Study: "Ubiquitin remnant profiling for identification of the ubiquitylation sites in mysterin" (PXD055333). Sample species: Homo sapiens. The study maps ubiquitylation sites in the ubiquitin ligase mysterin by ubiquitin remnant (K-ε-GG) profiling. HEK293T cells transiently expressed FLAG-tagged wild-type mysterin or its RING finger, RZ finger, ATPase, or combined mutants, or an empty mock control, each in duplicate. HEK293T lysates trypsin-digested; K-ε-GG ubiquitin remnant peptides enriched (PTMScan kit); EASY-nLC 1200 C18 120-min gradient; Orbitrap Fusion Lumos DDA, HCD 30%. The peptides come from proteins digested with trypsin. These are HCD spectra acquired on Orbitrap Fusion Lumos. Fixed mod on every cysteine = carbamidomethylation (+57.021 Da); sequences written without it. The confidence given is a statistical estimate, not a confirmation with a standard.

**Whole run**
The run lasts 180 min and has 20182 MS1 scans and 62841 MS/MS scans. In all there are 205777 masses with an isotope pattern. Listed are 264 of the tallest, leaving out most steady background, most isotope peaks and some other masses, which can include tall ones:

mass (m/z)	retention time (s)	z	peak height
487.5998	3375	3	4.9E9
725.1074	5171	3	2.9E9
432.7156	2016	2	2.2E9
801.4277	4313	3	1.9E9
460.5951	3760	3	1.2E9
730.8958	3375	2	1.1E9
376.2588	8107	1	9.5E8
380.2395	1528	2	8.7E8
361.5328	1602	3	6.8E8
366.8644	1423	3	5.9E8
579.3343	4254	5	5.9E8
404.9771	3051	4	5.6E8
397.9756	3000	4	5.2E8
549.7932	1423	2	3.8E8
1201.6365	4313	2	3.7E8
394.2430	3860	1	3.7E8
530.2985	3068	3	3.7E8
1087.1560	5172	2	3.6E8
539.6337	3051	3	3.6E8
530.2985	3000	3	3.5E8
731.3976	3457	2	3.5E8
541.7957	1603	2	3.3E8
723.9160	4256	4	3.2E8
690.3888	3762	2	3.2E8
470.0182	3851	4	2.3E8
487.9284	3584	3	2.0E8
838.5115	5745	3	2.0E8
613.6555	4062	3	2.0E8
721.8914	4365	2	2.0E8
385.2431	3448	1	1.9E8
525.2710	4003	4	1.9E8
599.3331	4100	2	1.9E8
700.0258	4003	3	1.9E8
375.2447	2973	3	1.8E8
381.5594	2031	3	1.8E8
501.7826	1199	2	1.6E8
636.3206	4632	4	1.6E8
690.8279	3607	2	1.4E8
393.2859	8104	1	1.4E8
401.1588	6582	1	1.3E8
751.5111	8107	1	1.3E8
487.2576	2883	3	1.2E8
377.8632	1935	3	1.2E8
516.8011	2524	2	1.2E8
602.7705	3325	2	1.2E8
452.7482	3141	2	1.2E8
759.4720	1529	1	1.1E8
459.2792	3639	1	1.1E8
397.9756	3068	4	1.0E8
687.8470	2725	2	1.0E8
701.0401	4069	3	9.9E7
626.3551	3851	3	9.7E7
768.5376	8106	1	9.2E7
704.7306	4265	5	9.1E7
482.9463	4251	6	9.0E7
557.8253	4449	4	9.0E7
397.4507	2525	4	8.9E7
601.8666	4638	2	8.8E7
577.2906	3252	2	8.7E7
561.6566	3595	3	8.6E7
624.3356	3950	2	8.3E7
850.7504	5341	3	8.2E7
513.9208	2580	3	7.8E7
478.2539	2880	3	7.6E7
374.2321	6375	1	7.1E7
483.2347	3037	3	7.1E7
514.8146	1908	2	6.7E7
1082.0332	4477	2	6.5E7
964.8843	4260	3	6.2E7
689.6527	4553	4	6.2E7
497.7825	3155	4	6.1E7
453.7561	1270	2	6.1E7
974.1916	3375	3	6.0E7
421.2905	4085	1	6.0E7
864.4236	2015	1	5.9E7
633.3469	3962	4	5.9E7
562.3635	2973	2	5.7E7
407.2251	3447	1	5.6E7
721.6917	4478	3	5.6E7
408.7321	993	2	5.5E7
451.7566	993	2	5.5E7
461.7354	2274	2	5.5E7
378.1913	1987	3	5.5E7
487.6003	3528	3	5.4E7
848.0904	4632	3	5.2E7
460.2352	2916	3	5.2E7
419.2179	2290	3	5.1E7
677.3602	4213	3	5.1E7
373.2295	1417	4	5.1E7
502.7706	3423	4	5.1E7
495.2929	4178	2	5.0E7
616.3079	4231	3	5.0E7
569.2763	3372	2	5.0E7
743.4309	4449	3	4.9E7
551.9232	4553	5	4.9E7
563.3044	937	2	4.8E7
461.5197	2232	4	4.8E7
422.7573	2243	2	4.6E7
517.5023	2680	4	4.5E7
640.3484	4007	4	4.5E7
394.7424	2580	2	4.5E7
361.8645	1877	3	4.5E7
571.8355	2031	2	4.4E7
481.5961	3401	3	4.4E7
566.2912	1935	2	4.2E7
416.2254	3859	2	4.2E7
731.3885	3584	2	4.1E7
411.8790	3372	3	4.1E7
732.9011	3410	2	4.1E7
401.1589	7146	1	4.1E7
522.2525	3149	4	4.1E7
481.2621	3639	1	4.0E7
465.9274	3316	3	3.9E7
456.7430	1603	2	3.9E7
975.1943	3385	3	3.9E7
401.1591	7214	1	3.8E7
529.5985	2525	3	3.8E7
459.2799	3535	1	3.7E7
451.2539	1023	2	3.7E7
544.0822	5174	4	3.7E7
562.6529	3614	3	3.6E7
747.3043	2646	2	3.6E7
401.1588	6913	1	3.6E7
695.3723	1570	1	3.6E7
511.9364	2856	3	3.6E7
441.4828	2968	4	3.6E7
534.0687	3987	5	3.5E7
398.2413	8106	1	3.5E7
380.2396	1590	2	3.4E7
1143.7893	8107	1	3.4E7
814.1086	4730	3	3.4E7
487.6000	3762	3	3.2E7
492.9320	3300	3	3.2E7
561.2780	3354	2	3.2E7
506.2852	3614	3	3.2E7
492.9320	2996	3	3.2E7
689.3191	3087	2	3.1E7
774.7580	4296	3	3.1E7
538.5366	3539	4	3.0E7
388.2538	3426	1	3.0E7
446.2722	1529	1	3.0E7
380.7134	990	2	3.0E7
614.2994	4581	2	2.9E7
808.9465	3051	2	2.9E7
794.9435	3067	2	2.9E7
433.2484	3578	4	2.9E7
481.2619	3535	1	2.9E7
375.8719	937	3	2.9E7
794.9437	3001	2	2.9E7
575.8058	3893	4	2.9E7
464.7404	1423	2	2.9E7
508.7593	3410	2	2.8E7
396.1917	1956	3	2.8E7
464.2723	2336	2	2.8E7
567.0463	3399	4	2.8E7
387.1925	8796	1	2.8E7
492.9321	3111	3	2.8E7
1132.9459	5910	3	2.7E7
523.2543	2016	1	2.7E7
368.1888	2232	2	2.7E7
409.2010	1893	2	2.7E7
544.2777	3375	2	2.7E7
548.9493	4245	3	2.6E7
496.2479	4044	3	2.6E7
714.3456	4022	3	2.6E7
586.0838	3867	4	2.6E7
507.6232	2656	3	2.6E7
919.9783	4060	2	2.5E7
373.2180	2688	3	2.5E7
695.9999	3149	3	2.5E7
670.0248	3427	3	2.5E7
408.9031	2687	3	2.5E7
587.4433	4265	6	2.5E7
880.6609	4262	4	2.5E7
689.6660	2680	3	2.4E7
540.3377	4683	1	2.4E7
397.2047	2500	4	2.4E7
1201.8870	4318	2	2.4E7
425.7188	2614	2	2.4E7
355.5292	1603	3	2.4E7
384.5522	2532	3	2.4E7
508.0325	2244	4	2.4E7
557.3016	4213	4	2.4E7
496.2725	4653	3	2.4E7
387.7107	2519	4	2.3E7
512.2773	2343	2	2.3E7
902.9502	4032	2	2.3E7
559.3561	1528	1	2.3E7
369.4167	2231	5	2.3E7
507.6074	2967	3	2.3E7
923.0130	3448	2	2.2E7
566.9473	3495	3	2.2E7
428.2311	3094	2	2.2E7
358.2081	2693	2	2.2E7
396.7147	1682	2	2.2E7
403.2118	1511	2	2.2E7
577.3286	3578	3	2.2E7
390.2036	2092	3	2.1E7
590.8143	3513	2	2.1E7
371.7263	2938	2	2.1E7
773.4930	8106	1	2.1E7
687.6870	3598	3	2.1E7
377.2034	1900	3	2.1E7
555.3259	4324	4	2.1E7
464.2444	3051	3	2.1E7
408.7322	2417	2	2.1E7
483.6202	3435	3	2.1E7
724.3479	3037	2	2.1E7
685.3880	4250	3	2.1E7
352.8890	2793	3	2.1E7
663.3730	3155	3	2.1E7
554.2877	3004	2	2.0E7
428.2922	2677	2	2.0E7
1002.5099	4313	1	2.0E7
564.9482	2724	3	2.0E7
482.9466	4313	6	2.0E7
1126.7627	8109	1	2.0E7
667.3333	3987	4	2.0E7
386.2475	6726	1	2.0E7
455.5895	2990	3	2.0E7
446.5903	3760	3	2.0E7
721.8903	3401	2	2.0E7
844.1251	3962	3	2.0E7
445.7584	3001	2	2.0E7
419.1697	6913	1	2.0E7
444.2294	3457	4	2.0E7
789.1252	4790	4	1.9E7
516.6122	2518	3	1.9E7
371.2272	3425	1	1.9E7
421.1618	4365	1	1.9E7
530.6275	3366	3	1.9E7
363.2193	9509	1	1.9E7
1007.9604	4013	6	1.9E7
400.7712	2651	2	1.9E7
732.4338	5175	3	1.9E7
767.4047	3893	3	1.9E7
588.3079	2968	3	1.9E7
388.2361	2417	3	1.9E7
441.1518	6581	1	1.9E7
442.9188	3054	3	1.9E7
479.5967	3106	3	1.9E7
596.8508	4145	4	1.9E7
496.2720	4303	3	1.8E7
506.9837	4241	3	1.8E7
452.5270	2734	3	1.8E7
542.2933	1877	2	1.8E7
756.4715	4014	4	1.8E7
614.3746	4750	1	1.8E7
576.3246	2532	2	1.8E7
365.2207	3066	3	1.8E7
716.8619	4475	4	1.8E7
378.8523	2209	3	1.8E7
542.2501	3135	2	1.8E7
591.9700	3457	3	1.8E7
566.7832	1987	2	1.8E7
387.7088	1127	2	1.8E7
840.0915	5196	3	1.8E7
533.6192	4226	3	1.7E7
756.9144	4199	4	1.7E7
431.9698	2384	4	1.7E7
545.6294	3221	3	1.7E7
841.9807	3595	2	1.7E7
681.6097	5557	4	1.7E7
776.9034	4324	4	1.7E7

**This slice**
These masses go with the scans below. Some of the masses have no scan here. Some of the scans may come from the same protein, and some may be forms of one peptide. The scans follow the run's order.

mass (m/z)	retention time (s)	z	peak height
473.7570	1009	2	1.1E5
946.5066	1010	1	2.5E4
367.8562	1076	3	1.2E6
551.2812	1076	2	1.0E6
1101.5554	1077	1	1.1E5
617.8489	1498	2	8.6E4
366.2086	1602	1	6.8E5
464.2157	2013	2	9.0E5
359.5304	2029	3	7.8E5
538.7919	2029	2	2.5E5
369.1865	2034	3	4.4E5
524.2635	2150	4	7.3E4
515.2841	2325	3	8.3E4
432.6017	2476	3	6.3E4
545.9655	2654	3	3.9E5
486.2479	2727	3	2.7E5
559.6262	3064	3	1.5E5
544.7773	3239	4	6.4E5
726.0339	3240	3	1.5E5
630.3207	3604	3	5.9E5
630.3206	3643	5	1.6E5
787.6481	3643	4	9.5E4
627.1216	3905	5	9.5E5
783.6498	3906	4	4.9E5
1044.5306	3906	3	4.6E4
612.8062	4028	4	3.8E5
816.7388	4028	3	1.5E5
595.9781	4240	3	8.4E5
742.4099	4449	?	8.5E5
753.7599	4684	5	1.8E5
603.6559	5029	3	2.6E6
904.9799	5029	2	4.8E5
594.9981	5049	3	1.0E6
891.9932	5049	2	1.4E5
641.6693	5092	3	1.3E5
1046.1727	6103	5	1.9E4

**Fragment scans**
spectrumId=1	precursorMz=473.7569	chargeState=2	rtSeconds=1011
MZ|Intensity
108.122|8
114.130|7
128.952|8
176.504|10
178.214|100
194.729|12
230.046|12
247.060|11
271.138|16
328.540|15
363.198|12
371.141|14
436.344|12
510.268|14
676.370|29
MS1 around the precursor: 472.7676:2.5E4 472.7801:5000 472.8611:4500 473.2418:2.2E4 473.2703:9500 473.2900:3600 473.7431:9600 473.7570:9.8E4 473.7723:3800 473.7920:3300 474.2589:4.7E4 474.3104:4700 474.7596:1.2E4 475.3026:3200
Interpretation: GNVAK(+114.04)TSR
Posterior probability: 90%
From: Stress-associated endoplasmic reticulum protein 1 (SERP1, Q9Y6X1)
Peak annotations: 363.198 [y3] | 676.370 [y5] | 271.138 [b3]

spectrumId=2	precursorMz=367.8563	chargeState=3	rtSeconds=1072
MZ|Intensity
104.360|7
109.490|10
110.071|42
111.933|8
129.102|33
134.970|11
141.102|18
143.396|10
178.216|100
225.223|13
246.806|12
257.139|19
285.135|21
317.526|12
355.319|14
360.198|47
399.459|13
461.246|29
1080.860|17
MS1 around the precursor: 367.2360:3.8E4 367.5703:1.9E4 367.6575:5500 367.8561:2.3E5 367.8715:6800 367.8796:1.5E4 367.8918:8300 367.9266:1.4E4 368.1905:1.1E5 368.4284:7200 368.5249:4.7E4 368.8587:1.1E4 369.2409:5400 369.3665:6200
Interpretation: HFNK(+114.04)TGQR
Posterior probability: 90%
From: Ubiquitin carboxyl-terminal hydrolase 5 (USP5, P45974)
Peak annotations: 360.198 [y3] | 461.246 [y4] | 285.135 [b2] | 257.139 [a2] | 110.071 [Imm-H]

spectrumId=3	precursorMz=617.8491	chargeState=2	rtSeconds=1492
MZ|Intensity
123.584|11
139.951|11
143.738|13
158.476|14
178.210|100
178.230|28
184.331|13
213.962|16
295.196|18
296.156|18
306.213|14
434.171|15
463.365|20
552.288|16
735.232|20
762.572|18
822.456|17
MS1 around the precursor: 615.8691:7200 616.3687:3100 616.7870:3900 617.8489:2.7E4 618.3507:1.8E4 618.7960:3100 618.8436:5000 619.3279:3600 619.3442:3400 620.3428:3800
Interpretation: GLK(+114.04)APEQHLK
Posterior probability: 55%
From: AN1-type zinc finger protein 4 (ZFAND4, Q86XD8), if the peptide is right
Peak annotations: 822.456 [y7]

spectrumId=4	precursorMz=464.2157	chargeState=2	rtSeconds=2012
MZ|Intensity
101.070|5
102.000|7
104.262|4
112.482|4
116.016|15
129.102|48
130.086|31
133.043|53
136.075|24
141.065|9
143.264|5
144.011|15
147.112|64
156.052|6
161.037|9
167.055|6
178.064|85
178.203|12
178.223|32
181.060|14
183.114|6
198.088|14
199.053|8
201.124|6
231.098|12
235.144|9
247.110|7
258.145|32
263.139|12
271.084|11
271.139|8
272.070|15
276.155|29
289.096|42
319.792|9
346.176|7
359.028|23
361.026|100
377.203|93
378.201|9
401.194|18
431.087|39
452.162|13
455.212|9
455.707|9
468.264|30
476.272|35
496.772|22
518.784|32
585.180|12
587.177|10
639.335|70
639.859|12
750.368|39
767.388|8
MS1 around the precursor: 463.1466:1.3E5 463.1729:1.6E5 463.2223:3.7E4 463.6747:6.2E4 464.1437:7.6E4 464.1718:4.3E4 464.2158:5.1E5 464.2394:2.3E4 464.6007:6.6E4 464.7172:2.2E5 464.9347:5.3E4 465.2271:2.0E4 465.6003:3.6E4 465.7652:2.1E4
Interpretation: CQYVTEK
Posterior probability: 99%
From: Fructose-bisphosphate aldolase A (ALDOA, P04075) (or a close relative)
Peak annotations: 147.112 [y1] | 276.155 [y2] | 377.203 [y3] | 476.272 [y4] | 639.335 [y5] | 767.388 [y6] | 289.096 [b2] | 452.162 [b3] | 129.102 [y1-18] | 130.086 [y1-17] | 258.145 [y2-18] | 750.368 [y6-17] | 271.084 [b2-18] | 272.070 [b2-17] | 133.043 [a1] | 455.212 [precursor-18(2+)] | 455.707 [precursor-17(2+)] | 183.114 [internal VT-18] | 201.124 [internal VT] | 231.098 [internal TE] | 235.144 [internal YV-28] | 263.139 [internal YV] | 101.070 [Imm-Q] | 136.075 [Imm-Y]

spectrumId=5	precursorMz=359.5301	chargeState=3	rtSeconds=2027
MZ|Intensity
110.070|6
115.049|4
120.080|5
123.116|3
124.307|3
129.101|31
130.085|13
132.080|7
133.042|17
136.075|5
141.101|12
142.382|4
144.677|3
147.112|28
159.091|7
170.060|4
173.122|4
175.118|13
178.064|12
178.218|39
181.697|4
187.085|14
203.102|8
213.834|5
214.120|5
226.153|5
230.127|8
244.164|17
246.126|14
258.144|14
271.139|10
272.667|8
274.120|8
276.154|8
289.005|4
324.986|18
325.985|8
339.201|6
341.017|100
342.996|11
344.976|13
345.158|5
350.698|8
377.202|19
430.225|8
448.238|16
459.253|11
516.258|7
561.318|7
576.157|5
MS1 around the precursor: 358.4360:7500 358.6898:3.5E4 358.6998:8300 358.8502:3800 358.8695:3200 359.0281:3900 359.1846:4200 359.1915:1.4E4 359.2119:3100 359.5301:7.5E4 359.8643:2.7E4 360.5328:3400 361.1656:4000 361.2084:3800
Interpretation: IK(+114.04)CLATEK
Posterior probability: 99%
From: Ubiquitin carboxyl-terminal hydrolase 5 (USP5, P45974)
Peak annotations: 147.112 [y1] | 276.154 [y2] | 377.202 [y3] | 448.238 [y4] | 561.318 [y5] | 516.258 [b3] | 129.101 [y1-18] | 130.085 [y1-17] | 258.144 [y2-18] | 430.225 [y4-18] | 339.201 [b2-17] | 345.158 [internal CLA] | 133.042 [Imm-C(cam)]

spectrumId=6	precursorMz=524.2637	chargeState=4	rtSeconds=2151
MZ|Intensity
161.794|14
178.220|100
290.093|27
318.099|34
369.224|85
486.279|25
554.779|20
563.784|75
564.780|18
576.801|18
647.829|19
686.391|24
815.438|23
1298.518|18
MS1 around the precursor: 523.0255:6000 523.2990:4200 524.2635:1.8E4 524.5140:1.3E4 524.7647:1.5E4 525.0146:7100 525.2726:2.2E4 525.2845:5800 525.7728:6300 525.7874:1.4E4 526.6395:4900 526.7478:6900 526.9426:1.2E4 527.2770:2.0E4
Interpretation: TRRPK(+114.04)EEDPATGTGDPPR
Posterior probability: 60%
From: Ubiquitin carboxyl-terminal hydrolase 5 (USP5, P45974), if the peptide is right
Peak annotations: 369.224 [y3] | 563.784 [b8(2+)] | 647.829 [b10(2+)] | 554.779 [b8-18(2+)]

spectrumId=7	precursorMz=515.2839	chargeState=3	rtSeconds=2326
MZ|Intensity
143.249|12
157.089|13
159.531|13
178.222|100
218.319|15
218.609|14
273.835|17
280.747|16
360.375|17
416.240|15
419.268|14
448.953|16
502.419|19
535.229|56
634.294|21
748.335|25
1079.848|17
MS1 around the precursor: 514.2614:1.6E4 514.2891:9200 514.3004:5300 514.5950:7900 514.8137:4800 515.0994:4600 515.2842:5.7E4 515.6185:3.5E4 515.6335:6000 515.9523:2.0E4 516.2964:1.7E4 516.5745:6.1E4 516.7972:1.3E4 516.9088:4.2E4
Interpretation: KALLQK(+114.04)NVECAR
Posterior probability: 55%
Lower-ranked matches: K(+114.04)ALLQKNVECAR (35%)
From: Charged multivesicular body protein 1a (CHMP1A, Q9HD42)
Peak annotations (top candidate): 535.229 [y4] | 634.294 [y5] | 748.335 [y6]

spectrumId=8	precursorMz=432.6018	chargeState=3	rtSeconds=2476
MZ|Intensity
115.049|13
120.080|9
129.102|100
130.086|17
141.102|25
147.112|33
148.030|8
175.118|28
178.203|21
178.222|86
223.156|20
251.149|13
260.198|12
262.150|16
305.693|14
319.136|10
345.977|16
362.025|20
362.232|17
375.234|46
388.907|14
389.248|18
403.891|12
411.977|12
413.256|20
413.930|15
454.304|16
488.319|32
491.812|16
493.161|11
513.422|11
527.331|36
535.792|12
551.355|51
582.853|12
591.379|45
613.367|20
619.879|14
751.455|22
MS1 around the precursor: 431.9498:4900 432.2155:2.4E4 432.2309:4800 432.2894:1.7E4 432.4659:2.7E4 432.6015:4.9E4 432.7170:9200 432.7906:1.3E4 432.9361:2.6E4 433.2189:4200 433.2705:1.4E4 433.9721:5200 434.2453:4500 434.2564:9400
Interpretation: K(+114.04)ARPQLILSR
Posterior probability: 99%
From: Polynucleotide 5'-hydroxyl-kinase NOL9 (NOL9, Q5SY16)
Peak annotations: 175.118 [y1] | 262.150 [y2] | 375.234 [y3] | 488.319 [y4] | 491.812 [y8(2+)] | 527.331 [y9(2+)]

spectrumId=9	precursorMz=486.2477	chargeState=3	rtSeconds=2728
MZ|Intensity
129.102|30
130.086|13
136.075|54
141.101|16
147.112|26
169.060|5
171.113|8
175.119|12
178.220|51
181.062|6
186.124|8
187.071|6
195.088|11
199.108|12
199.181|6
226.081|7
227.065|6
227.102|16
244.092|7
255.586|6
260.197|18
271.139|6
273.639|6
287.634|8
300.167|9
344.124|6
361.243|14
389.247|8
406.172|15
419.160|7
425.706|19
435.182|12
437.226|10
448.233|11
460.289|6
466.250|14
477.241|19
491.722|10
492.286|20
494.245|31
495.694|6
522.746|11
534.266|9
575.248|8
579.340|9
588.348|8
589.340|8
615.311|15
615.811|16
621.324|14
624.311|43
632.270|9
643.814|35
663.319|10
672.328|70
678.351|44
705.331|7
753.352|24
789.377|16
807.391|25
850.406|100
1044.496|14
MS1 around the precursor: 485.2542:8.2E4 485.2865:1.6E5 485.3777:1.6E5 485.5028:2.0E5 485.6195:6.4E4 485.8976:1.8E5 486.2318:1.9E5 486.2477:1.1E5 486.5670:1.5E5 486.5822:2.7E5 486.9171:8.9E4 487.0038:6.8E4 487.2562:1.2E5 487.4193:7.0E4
Interpretation: IGK(+114.04)GHPEFSTNR
Posterior probability: 99%
From: Ubiquitin carboxyl-terminal hydrolase 5 (USP5, P45974)
Peak annotations: 175.119 [y1] | 477.241 [y4] | 624.311 [y5] | 753.352 [y6] | 850.406 [y7] | 425.706 [y7(2+)] | 522.746 [y9(2+)] | 643.814 [y10(2+)] | 672.328 [y11(2+)] | 171.113 [b2] | 534.266 [b9(2+)] | 663.319 [y11-18(2+)] | 437.226 [internal K(+114.04)GH] | 494.245 [internal GK(+114.04)GH]

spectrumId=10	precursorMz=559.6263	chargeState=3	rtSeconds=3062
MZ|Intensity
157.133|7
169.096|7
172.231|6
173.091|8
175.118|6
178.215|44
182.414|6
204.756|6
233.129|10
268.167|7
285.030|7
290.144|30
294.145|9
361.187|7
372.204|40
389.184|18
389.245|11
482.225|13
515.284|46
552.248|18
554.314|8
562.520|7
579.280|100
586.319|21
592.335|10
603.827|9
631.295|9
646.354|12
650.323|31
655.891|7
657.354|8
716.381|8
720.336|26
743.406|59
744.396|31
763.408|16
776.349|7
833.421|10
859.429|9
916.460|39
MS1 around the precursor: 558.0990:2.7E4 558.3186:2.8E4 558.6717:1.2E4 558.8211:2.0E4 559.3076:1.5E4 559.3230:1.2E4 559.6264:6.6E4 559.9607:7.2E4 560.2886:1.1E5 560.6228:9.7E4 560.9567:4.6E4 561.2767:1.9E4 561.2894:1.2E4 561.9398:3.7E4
Interpretation: PYQYPALTPEQK(+114.04)K
Posterior probability: 90%
Lower-ranked matches: PYQYPALTPEQKK(+114.04) (10%)
From: Fructose-bisphosphate aldolase A (ALDOA, P04075)
Peak annotations (top candidate): 389.245 [y2] | 646.354 [y4] | 743.406 [y5] | 372.204 [y5(2+)] | 389.184 [b3] | 552.248 [b4] | 720.336 [b6] | 833.421 [b7] | 554.314 [y9-18(2+)] | 631.295 [b5-18] | 916.460 [b8-18] | 233.129 [a2] | 361.187 [a3]

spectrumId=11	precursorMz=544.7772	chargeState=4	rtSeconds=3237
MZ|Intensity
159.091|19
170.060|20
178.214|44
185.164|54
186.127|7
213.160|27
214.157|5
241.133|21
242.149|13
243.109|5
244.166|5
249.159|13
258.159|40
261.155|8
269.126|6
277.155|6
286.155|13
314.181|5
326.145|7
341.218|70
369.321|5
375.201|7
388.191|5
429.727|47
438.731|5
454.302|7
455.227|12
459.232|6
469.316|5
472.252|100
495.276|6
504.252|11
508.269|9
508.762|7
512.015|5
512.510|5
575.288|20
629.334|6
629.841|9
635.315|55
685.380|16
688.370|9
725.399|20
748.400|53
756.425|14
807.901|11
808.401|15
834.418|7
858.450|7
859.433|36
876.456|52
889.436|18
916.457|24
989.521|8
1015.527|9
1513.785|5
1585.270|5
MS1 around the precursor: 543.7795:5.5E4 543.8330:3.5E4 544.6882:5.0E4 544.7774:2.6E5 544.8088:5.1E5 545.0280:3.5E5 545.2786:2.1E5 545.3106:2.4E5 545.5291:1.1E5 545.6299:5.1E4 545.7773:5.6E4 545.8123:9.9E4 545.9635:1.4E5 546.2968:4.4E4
Interpretation: WVIYNDQK(+114.04)VCASEKPPK
Posterior probability: 99%
From: Ubiquitin carboxyl-terminal hydrolase 5 (USP5, P45974)
Peak annotations: 244.166 [y2] | 341.218 [y3] | 469.316 [y4] | 685.380 [y6] | 756.425 [y7] | 916.457 [y8] | 1015.527 [y9] | 508.269 [y9(2+)] | 629.334 [y10(2+)] | 807.901 [y13(2+)] | 889.436 [y14(2+)] | 286.155 [b2] | 258.159 [a2] | 159.091 [Imm-W] | 808.401 [y13(2+)+i]
Probably mixed in: GGAGVQVHQLLAGSGGAR (3+, m/z 545.63): 243.109 [b4] | 504.252 [y6] | 575.288 [y7] | 688.370 [y8] | 834.418 [b9]

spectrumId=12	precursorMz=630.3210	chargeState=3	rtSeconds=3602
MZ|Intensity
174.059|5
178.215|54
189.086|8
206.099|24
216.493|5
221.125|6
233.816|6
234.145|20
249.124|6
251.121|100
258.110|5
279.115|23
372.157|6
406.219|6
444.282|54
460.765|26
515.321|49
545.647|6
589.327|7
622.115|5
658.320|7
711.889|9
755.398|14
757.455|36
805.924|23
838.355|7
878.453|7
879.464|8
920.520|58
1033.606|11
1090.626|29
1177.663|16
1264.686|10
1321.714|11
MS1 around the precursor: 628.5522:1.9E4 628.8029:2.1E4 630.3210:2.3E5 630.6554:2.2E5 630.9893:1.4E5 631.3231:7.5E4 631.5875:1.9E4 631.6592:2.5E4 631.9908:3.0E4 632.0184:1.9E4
Interpretation: MFTSTGSSGLYK(+114.04)APLSK
Posterior probability: 99%
From: Ubiquitin-associated domain-containing protein 2 (UBAC2, Q8NBM4)
Peak annotations: 234.145 [y2] | 444.282 [y4] | 515.321 [y5] | 757.455 [y6] | 920.520 [y7] | 460.765 [y7(2+)] | 1033.606 [y8] | 1090.626 [y9] | 1177.663 [y10] | 589.327 [y10(2+)] | 1264.686 [y11] | 1321.714 [y12] | 711.889 [y13(2+)] | 755.398 [y14(2+)] | 805.924 [y15(2+)] | 879.464 [y16(2+)] | 279.115 [b2] | 251.121 [a2] | 189.086 [internal TS] | 249.124 [internal FT]

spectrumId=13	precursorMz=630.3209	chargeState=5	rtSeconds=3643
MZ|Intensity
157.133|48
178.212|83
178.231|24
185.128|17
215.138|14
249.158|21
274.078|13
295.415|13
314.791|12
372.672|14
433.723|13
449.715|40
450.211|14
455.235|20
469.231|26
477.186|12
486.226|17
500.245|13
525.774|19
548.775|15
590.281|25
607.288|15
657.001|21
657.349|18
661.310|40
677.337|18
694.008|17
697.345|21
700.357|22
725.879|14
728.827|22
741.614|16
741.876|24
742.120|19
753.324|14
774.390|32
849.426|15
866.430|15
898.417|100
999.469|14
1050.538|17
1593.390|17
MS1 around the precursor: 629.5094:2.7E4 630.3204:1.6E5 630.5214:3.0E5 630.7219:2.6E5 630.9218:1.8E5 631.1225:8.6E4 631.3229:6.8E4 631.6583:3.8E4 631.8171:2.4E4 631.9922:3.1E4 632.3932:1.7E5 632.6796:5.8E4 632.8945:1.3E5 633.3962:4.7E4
Interpretation: ALSDHHIYLEGTLLKPNM(+15.99)VTPGHACTQK
Posterior probability: 90%
From: Fructose-bisphosphate aldolase A (ALDOA, P04075)
Peak annotations: 607.288 [y5] | 372.672 [y6(2+)] | 898.417 [y8] | 449.715 [y8(2+)] | 999.469 [y9] | 500.245 [y9(2+)] | 728.827 [y13(2+)] | 486.226 [y13(3+)] | 849.426 [y15(2+)] | 657.001 [y18(3+)] | 185.128 [b2] | 661.310 [b6] | 774.390 [b7] | 469.231 [b8(2+)] | 1050.538 [b9] | 525.774 [b9(2+)] | 725.879 [b13(2+)] | 157.133 [a2] | 215.138 [internal TL] | 477.186 [internal SDHH]

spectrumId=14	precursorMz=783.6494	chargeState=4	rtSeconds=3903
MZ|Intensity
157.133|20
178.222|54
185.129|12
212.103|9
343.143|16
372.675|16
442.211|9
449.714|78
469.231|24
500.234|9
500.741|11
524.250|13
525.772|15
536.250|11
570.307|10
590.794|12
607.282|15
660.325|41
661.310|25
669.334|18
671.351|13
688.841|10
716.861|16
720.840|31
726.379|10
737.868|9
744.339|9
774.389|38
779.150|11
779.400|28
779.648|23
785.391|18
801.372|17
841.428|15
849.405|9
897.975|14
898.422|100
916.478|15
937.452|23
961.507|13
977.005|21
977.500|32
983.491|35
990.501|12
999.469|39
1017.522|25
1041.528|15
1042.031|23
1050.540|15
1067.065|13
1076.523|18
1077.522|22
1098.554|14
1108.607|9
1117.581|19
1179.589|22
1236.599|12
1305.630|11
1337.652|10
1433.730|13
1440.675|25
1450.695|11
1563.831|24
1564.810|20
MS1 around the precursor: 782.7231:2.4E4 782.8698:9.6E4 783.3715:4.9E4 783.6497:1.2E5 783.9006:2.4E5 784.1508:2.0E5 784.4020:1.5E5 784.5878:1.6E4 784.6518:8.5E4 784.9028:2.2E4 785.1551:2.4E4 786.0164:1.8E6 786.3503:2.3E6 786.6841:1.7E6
Compared with scan 13, this peptide measures about 16.00 Da lighter. Shared peaks include that scan's b9, b9(2+), y5, y6(2+), y8, y8(2+), y9 and y9(2+). Moved by the same mass, divided by the ion's charge: that scan's y13(2+) to 720.840, y15(2+) to 841.428.
Interpretation: ALSDHHIYLEGTLLKPNMVTPGHACTQK
Posterior probability: 99%
From: Fructose-bisphosphate aldolase A (ALDOA, P04075)
Peak annotations: 536.250 [y4] | 607.282 [y5] | 744.339 [y6] | 372.675 [y6(2+)] | 801.372 [y7] | 898.422 [y8] | 449.714 [y8(2+)] | 999.469 [y9] | 500.234 [y9(2+)] | 1098.554 [y10] | 1440.675 [y13] | 720.840 [y13(2+)] | 841.428 [y15(2+)] | 897.975 [y16(2+)] | 977.005 [y18(2+)] | 1041.528 [y19(2+)] | 185.129 [b2] | 524.250 [b5] | 661.310 [b6] | 774.389 [b7] | 937.452 [b8] | 469.231 [b8(2+)] | 1050.540 [b9] | 525.772 [b9(2+)] | 1179.589 [b10] | 1236.599 [b11] | 1337.652 [b12] | 669.334 [b12(2+)] | 1563.831 [b14] | 1017.522 [b18(2+)] | 1067.065 [b19(2+)] | 1117.581 [b20(2+)] | 660.325 [b12-18(2+)] | 716.861 [b13-18(2+)] | 157.133 [a2] | 779.150 [precursor-18(4+)] | 779.400 [precursor-17(4+)] | 212.103 [internal PN] | 343.143 [internal PNM] | 442.211 [internal PNMV] | 779.648 [precursor-17(4+)+i] | 977.500 [y18(2+)+i] | 1042.031 [y19(2+)+i]

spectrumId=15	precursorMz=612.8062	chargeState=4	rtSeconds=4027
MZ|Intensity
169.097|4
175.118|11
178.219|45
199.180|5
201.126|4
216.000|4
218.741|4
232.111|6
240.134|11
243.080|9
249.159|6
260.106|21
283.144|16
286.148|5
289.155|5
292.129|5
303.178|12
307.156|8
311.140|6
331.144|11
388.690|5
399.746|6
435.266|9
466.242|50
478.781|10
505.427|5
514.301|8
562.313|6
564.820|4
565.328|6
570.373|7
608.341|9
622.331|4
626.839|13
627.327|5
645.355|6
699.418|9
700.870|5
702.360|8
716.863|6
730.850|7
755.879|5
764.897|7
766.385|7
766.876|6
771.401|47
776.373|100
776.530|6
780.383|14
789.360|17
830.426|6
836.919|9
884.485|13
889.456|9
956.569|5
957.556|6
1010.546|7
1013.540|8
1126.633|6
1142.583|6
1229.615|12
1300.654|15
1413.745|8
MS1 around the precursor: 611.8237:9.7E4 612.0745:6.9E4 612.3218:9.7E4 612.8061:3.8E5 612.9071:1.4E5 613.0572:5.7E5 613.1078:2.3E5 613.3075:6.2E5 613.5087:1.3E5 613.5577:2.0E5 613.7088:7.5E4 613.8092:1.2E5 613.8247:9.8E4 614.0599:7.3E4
Interpretation: VCASEK(+114.04)PPKDLGYIYFYQR
Posterior probability: 95%
From: Ubiquitin carboxyl-terminal hydrolase 5 (USP5, P45974)
Peak annotations: 175.118 [y1] | 303.178 [y2] | 466.242 [y3] | 307.156 [y4(2+)] | 776.373 [y5] | 388.690 [y5(2+)] | 889.456 [y6] | 830.426 [y13(2+)] | 260.106 [b2] | 331.144 [b3] | 789.360 [b6] | 780.383 [b13(2+)] | 836.919 [b14(2+)] | 286.148 [y2-17] | 232.111 [a2] | 283.144 [internal YF-28] | 292.129 [internal YQ] | 311.140 [internal YF] | 608.341 [internal PPKDLG]

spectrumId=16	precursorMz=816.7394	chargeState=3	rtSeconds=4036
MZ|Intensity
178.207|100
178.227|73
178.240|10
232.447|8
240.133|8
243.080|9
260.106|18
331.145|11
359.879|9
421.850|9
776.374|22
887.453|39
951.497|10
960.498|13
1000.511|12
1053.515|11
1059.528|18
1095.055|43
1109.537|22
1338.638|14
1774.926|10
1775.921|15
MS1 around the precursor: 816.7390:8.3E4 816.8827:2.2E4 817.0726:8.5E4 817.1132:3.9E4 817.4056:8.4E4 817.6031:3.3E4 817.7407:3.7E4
The same neutral mass as scan 15, at another charge and at about the same time. A modification may sit on another residue here, which would move the fragments between the two sites. Shared peaks include scan 15's b2, b3 and y5.
Interpretation: VCASEKPPK(+114.04)DLGYIYFYQR
Posterior probability: 90%
From: Ubiquitin carboxyl-terminal hydrolase 5 (USP5, P45974)
Peak annotations: 776.374 [y5] | 1109.537 [y8] | 887.453 [y13(2+)] | 951.497 [y14(2+)] | 1059.528 [y16(2+)] | 1095.055 [y17(2+)] | 260.106 [b2] | 331.145 [b3]

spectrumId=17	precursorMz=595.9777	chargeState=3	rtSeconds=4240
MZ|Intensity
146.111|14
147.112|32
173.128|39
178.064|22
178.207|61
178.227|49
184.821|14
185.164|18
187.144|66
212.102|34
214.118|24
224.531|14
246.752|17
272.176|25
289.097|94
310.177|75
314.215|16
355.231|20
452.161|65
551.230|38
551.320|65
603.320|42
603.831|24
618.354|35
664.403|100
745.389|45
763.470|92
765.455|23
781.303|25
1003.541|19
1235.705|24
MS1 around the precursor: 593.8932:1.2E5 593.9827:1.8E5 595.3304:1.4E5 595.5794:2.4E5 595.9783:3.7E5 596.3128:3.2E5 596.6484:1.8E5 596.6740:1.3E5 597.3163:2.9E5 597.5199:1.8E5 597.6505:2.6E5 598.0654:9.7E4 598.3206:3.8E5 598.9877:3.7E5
Compared with scan 4, the neutral mass is about 858.49 Da heavier. The peaks in common include scan 4's b2, b3 and y1. Shifted by that mass: that scan's y3 to 1235.705 (y10 here).
Interpretation: CQYVTEK(+114.04)VLAAVYK
Posterior probability: 99%
From: Fructose-bisphosphate aldolase A (ALDOA, P04075) (or a close relative)
Peak annotations: 147.112 [y1] | 310.177 [y2] | 551.320 [y5] | 664.403 [y6] | 763.470 [y7] | 1235.705 [y10] | 618.354 [y10(2+)] | 289.097 [b2] | 452.161 [b3] | 551.230 [b4]

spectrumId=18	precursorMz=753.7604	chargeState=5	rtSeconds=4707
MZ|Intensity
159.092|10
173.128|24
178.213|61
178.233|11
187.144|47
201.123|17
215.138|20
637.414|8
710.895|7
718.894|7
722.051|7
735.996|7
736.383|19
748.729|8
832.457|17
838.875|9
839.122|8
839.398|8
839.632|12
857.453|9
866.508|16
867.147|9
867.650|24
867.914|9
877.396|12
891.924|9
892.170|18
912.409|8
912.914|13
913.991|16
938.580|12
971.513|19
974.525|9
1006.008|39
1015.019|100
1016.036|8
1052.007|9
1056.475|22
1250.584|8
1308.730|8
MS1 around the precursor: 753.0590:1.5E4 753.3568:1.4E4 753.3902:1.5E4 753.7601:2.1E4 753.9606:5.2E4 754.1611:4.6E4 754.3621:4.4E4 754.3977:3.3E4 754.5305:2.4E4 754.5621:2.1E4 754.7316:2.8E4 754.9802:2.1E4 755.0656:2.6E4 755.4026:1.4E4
Interpretation: no reliable match

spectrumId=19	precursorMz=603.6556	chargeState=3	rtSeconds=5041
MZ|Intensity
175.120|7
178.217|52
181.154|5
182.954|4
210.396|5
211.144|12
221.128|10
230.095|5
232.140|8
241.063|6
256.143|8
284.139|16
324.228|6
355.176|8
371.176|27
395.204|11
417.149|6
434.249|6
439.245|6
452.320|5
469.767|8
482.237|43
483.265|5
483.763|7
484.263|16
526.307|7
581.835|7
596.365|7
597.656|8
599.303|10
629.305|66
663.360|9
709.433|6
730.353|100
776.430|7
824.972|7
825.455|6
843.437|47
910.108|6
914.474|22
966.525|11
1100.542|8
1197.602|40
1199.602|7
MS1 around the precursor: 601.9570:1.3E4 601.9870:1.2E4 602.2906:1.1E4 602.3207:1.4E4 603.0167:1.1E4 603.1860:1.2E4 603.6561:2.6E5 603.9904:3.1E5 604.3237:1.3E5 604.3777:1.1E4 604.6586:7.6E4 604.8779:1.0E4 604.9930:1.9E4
Interpretation: CPLLKPWALTFSYGR
Posterior probability: 99%
From: Fructose-bisphosphate aldolase A (ALDOA, P04075)
Peak annotations: 175.120 [y1] | 232.140 [y2] | 395.204 [y3] | 482.237 [y4] | 629.305 [y5] | 730.353 [y6] | 843.437 [y7] | 914.474 [y8] | 1100.542 [y9] | 1197.602 [y10] | 599.303 [y10(2+)] | 663.360 [y11(2+)] | 776.430 [y13(2+)] | 824.972 [y14(2+)] | 371.176 [b3] | 484.263 [b4] | 966.525 [b8] | 483.763 [b8(2+)] | 439.245 [b7-18(2+)] | 230.095 [a2] | 597.656 [precursor-18(3+)] | 211.144 [internal PL] | 256.143 [internal PW-28] | 284.139 [internal PW] | 324.228 [internal PLL] | 355.176 [internal PWA]

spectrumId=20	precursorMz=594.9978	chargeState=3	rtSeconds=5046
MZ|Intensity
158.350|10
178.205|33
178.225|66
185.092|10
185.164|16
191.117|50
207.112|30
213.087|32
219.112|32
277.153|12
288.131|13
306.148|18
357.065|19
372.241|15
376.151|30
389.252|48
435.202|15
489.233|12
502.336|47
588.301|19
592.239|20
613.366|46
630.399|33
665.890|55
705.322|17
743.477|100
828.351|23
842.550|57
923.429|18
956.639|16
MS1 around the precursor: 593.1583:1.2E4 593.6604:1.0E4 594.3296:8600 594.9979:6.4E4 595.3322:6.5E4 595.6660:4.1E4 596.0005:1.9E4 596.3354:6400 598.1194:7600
Interpretation: FASFPDYLVIQIK(+114.04)K
Posterior probability: 95%
From: Ubiquitin carboxyl-terminal hydrolase 5 (USP5, P45974)
Peak annotations: 389.252 [y2] | 502.336 [y3] | 630.399 [y4] | 743.477 [y5] | 372.241 [y5(2+)] | 842.550 [y6] | 665.890 [y10(2+)] | 219.112 [b2] | 306.148 [b3] | 828.351 [b7] | 613.366 [y4-17] | 288.131 [b3-18] | 435.202 [b4-18] | 923.429 [b8-18] | 191.117 [a2] | 185.092 [internal PD-28] | 213.087 [internal PD] | 277.153 [internal YL] | 376.151 [internal PDY] | 489.233 [internal PDYL] | 588.301 [internal PDYLV]

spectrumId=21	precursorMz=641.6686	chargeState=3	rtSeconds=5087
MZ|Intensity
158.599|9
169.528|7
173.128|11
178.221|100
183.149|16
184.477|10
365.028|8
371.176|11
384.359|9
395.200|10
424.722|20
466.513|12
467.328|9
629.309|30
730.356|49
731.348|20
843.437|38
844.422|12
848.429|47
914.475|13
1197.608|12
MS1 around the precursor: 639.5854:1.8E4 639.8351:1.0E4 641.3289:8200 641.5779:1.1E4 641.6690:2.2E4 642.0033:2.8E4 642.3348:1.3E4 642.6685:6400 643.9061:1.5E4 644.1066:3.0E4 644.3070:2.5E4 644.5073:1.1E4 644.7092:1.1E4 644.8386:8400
Compared with scan 19, the neutral mass is about 114.04 Da heavier. The peaks in common include that scan's b3, y3, y5, y6, y7, y8 and y10.
Interpretation: CPLLK(+114.04)PWALTFSYGR
Posterior probability: 99%
From: Fructose-bisphosphate aldolase A (ALDOA, P04075)
Peak annotations: 395.200 [y3] | 629.309 [y5] | 730.356 [y6] | 843.437 [y7] | 914.475 [y8] | 1197.608 [y10] | 371.176 [b3]

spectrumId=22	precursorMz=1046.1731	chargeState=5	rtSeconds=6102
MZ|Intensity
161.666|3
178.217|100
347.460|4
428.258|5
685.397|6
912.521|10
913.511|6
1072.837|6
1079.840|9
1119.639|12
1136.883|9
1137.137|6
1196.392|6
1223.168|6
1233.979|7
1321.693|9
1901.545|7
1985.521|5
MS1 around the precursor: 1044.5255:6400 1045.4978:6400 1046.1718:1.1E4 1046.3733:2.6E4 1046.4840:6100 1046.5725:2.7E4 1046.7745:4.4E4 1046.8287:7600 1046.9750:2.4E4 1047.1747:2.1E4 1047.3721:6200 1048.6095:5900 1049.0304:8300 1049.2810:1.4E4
Interpretation: no peptide assigned

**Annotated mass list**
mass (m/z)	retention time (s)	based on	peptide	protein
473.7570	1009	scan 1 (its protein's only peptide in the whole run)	GNVAK(+114.04)TSR	SERP1 (rests on one peptide)
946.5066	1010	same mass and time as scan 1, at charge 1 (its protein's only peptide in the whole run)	GNVAK(+114.04)TSR	SERP1 (rests on one peptide)
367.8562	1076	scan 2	HFNK(+114.04)TGQR	USP5
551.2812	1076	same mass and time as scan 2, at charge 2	HFNK(+114.04)TGQR	USP5
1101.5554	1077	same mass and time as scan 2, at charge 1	HFNK(+114.04)TGQR	USP5
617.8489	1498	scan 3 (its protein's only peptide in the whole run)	GLK(+114.04)APEQHLK (uncertain)	ZFAND4, if the peptide is right (rests on one peptide)
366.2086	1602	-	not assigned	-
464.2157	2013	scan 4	CQYVTEK	ALDOA (or a close relative)
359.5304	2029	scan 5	IK(+114.04)CLATEK	USP5
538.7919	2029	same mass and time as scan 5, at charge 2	IK(+114.04)CLATEK	USP5
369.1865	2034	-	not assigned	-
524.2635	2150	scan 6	TRRPK(+114.04)EEDPATGTGDPPR (uncertain)	USP5, if the peptide is right
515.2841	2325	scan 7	KALLQK(+114.04)NVECAR (site uncertain)	CHMP1A
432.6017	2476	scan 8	K(+114.04)ARPQLILSR	NOL9
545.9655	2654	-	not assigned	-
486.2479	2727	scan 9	IGK(+114.04)GHPEFSTNR	USP5
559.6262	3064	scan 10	PYQYPALTPEQK(+114.04)K (site uncertain)	ALDOA
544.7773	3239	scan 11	WVIYNDQK(+114.04)VCASEKPPK	USP5
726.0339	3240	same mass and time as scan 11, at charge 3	WVIYNDQK(+114.04)VCASEKPPK	USP5
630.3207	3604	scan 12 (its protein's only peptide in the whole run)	MFTSTGSSGLYK(+114.04)APLSK	UBAC2 (rests on one peptide)
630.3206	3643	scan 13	ALSDHHIYLEGTLLKPNM(+15.99)VTPGHACTQK	ALDOA
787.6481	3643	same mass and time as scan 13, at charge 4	ALSDHHIYLEGTLLKPNM(+15.99)VTPGHACTQK	ALDOA
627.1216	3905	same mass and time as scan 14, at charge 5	ALSDHHIYLEGTLLKPNMVTPGHACTQK	ALDOA
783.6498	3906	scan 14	ALSDHHIYLEGTLLKPNMVTPGHACTQK	ALDOA
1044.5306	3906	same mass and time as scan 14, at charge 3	ALSDHHIYLEGTLLKPNMVTPGHACTQK	ALDOA
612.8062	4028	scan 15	VCASEK(+114.04)PPKDLGYIYFYQR	USP5
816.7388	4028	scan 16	VCASEKPPK(+114.04)DLGYIYFYQR	USP5
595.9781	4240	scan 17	CQYVTEK(+114.04)VLAAVYK	ALDOA (or a close relative)
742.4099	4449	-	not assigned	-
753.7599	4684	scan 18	not assigned	-
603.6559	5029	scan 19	CPLLKPWALTFSYGR	ALDOA
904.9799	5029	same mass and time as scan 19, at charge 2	CPLLKPWALTFSYGR	ALDOA
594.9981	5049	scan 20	FASFPDYLVIQIK(+114.04)K	USP5
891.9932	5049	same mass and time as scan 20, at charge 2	FASFPDYLVIQIK(+114.04)K	USP5
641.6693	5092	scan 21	CPLLK(+114.04)PWALTFSYGR	ALDOA
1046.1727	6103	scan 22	not assigned	-

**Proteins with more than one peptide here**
- Scans 2, 5, 9, 11, 15, 16 and 20: 6 peptides of Ubiquitin carboxyl-terminal hydrolase 5 (USP5, P45974). These scans cover residues 61-68, 421-432, 469-476, 562-575 and 829-855 of its 858 residues. Scan 6 may belong here too.
- Scans 4, 10, 13, 14, 17, 19 and 21: 5 peptides of Fructose-bisphosphate aldolase A (ALDOA, P04075). These scans cover residues 2-14, 202-243 and 290-304 of its 364 residues. 2 of the peptides could also come from a close relative.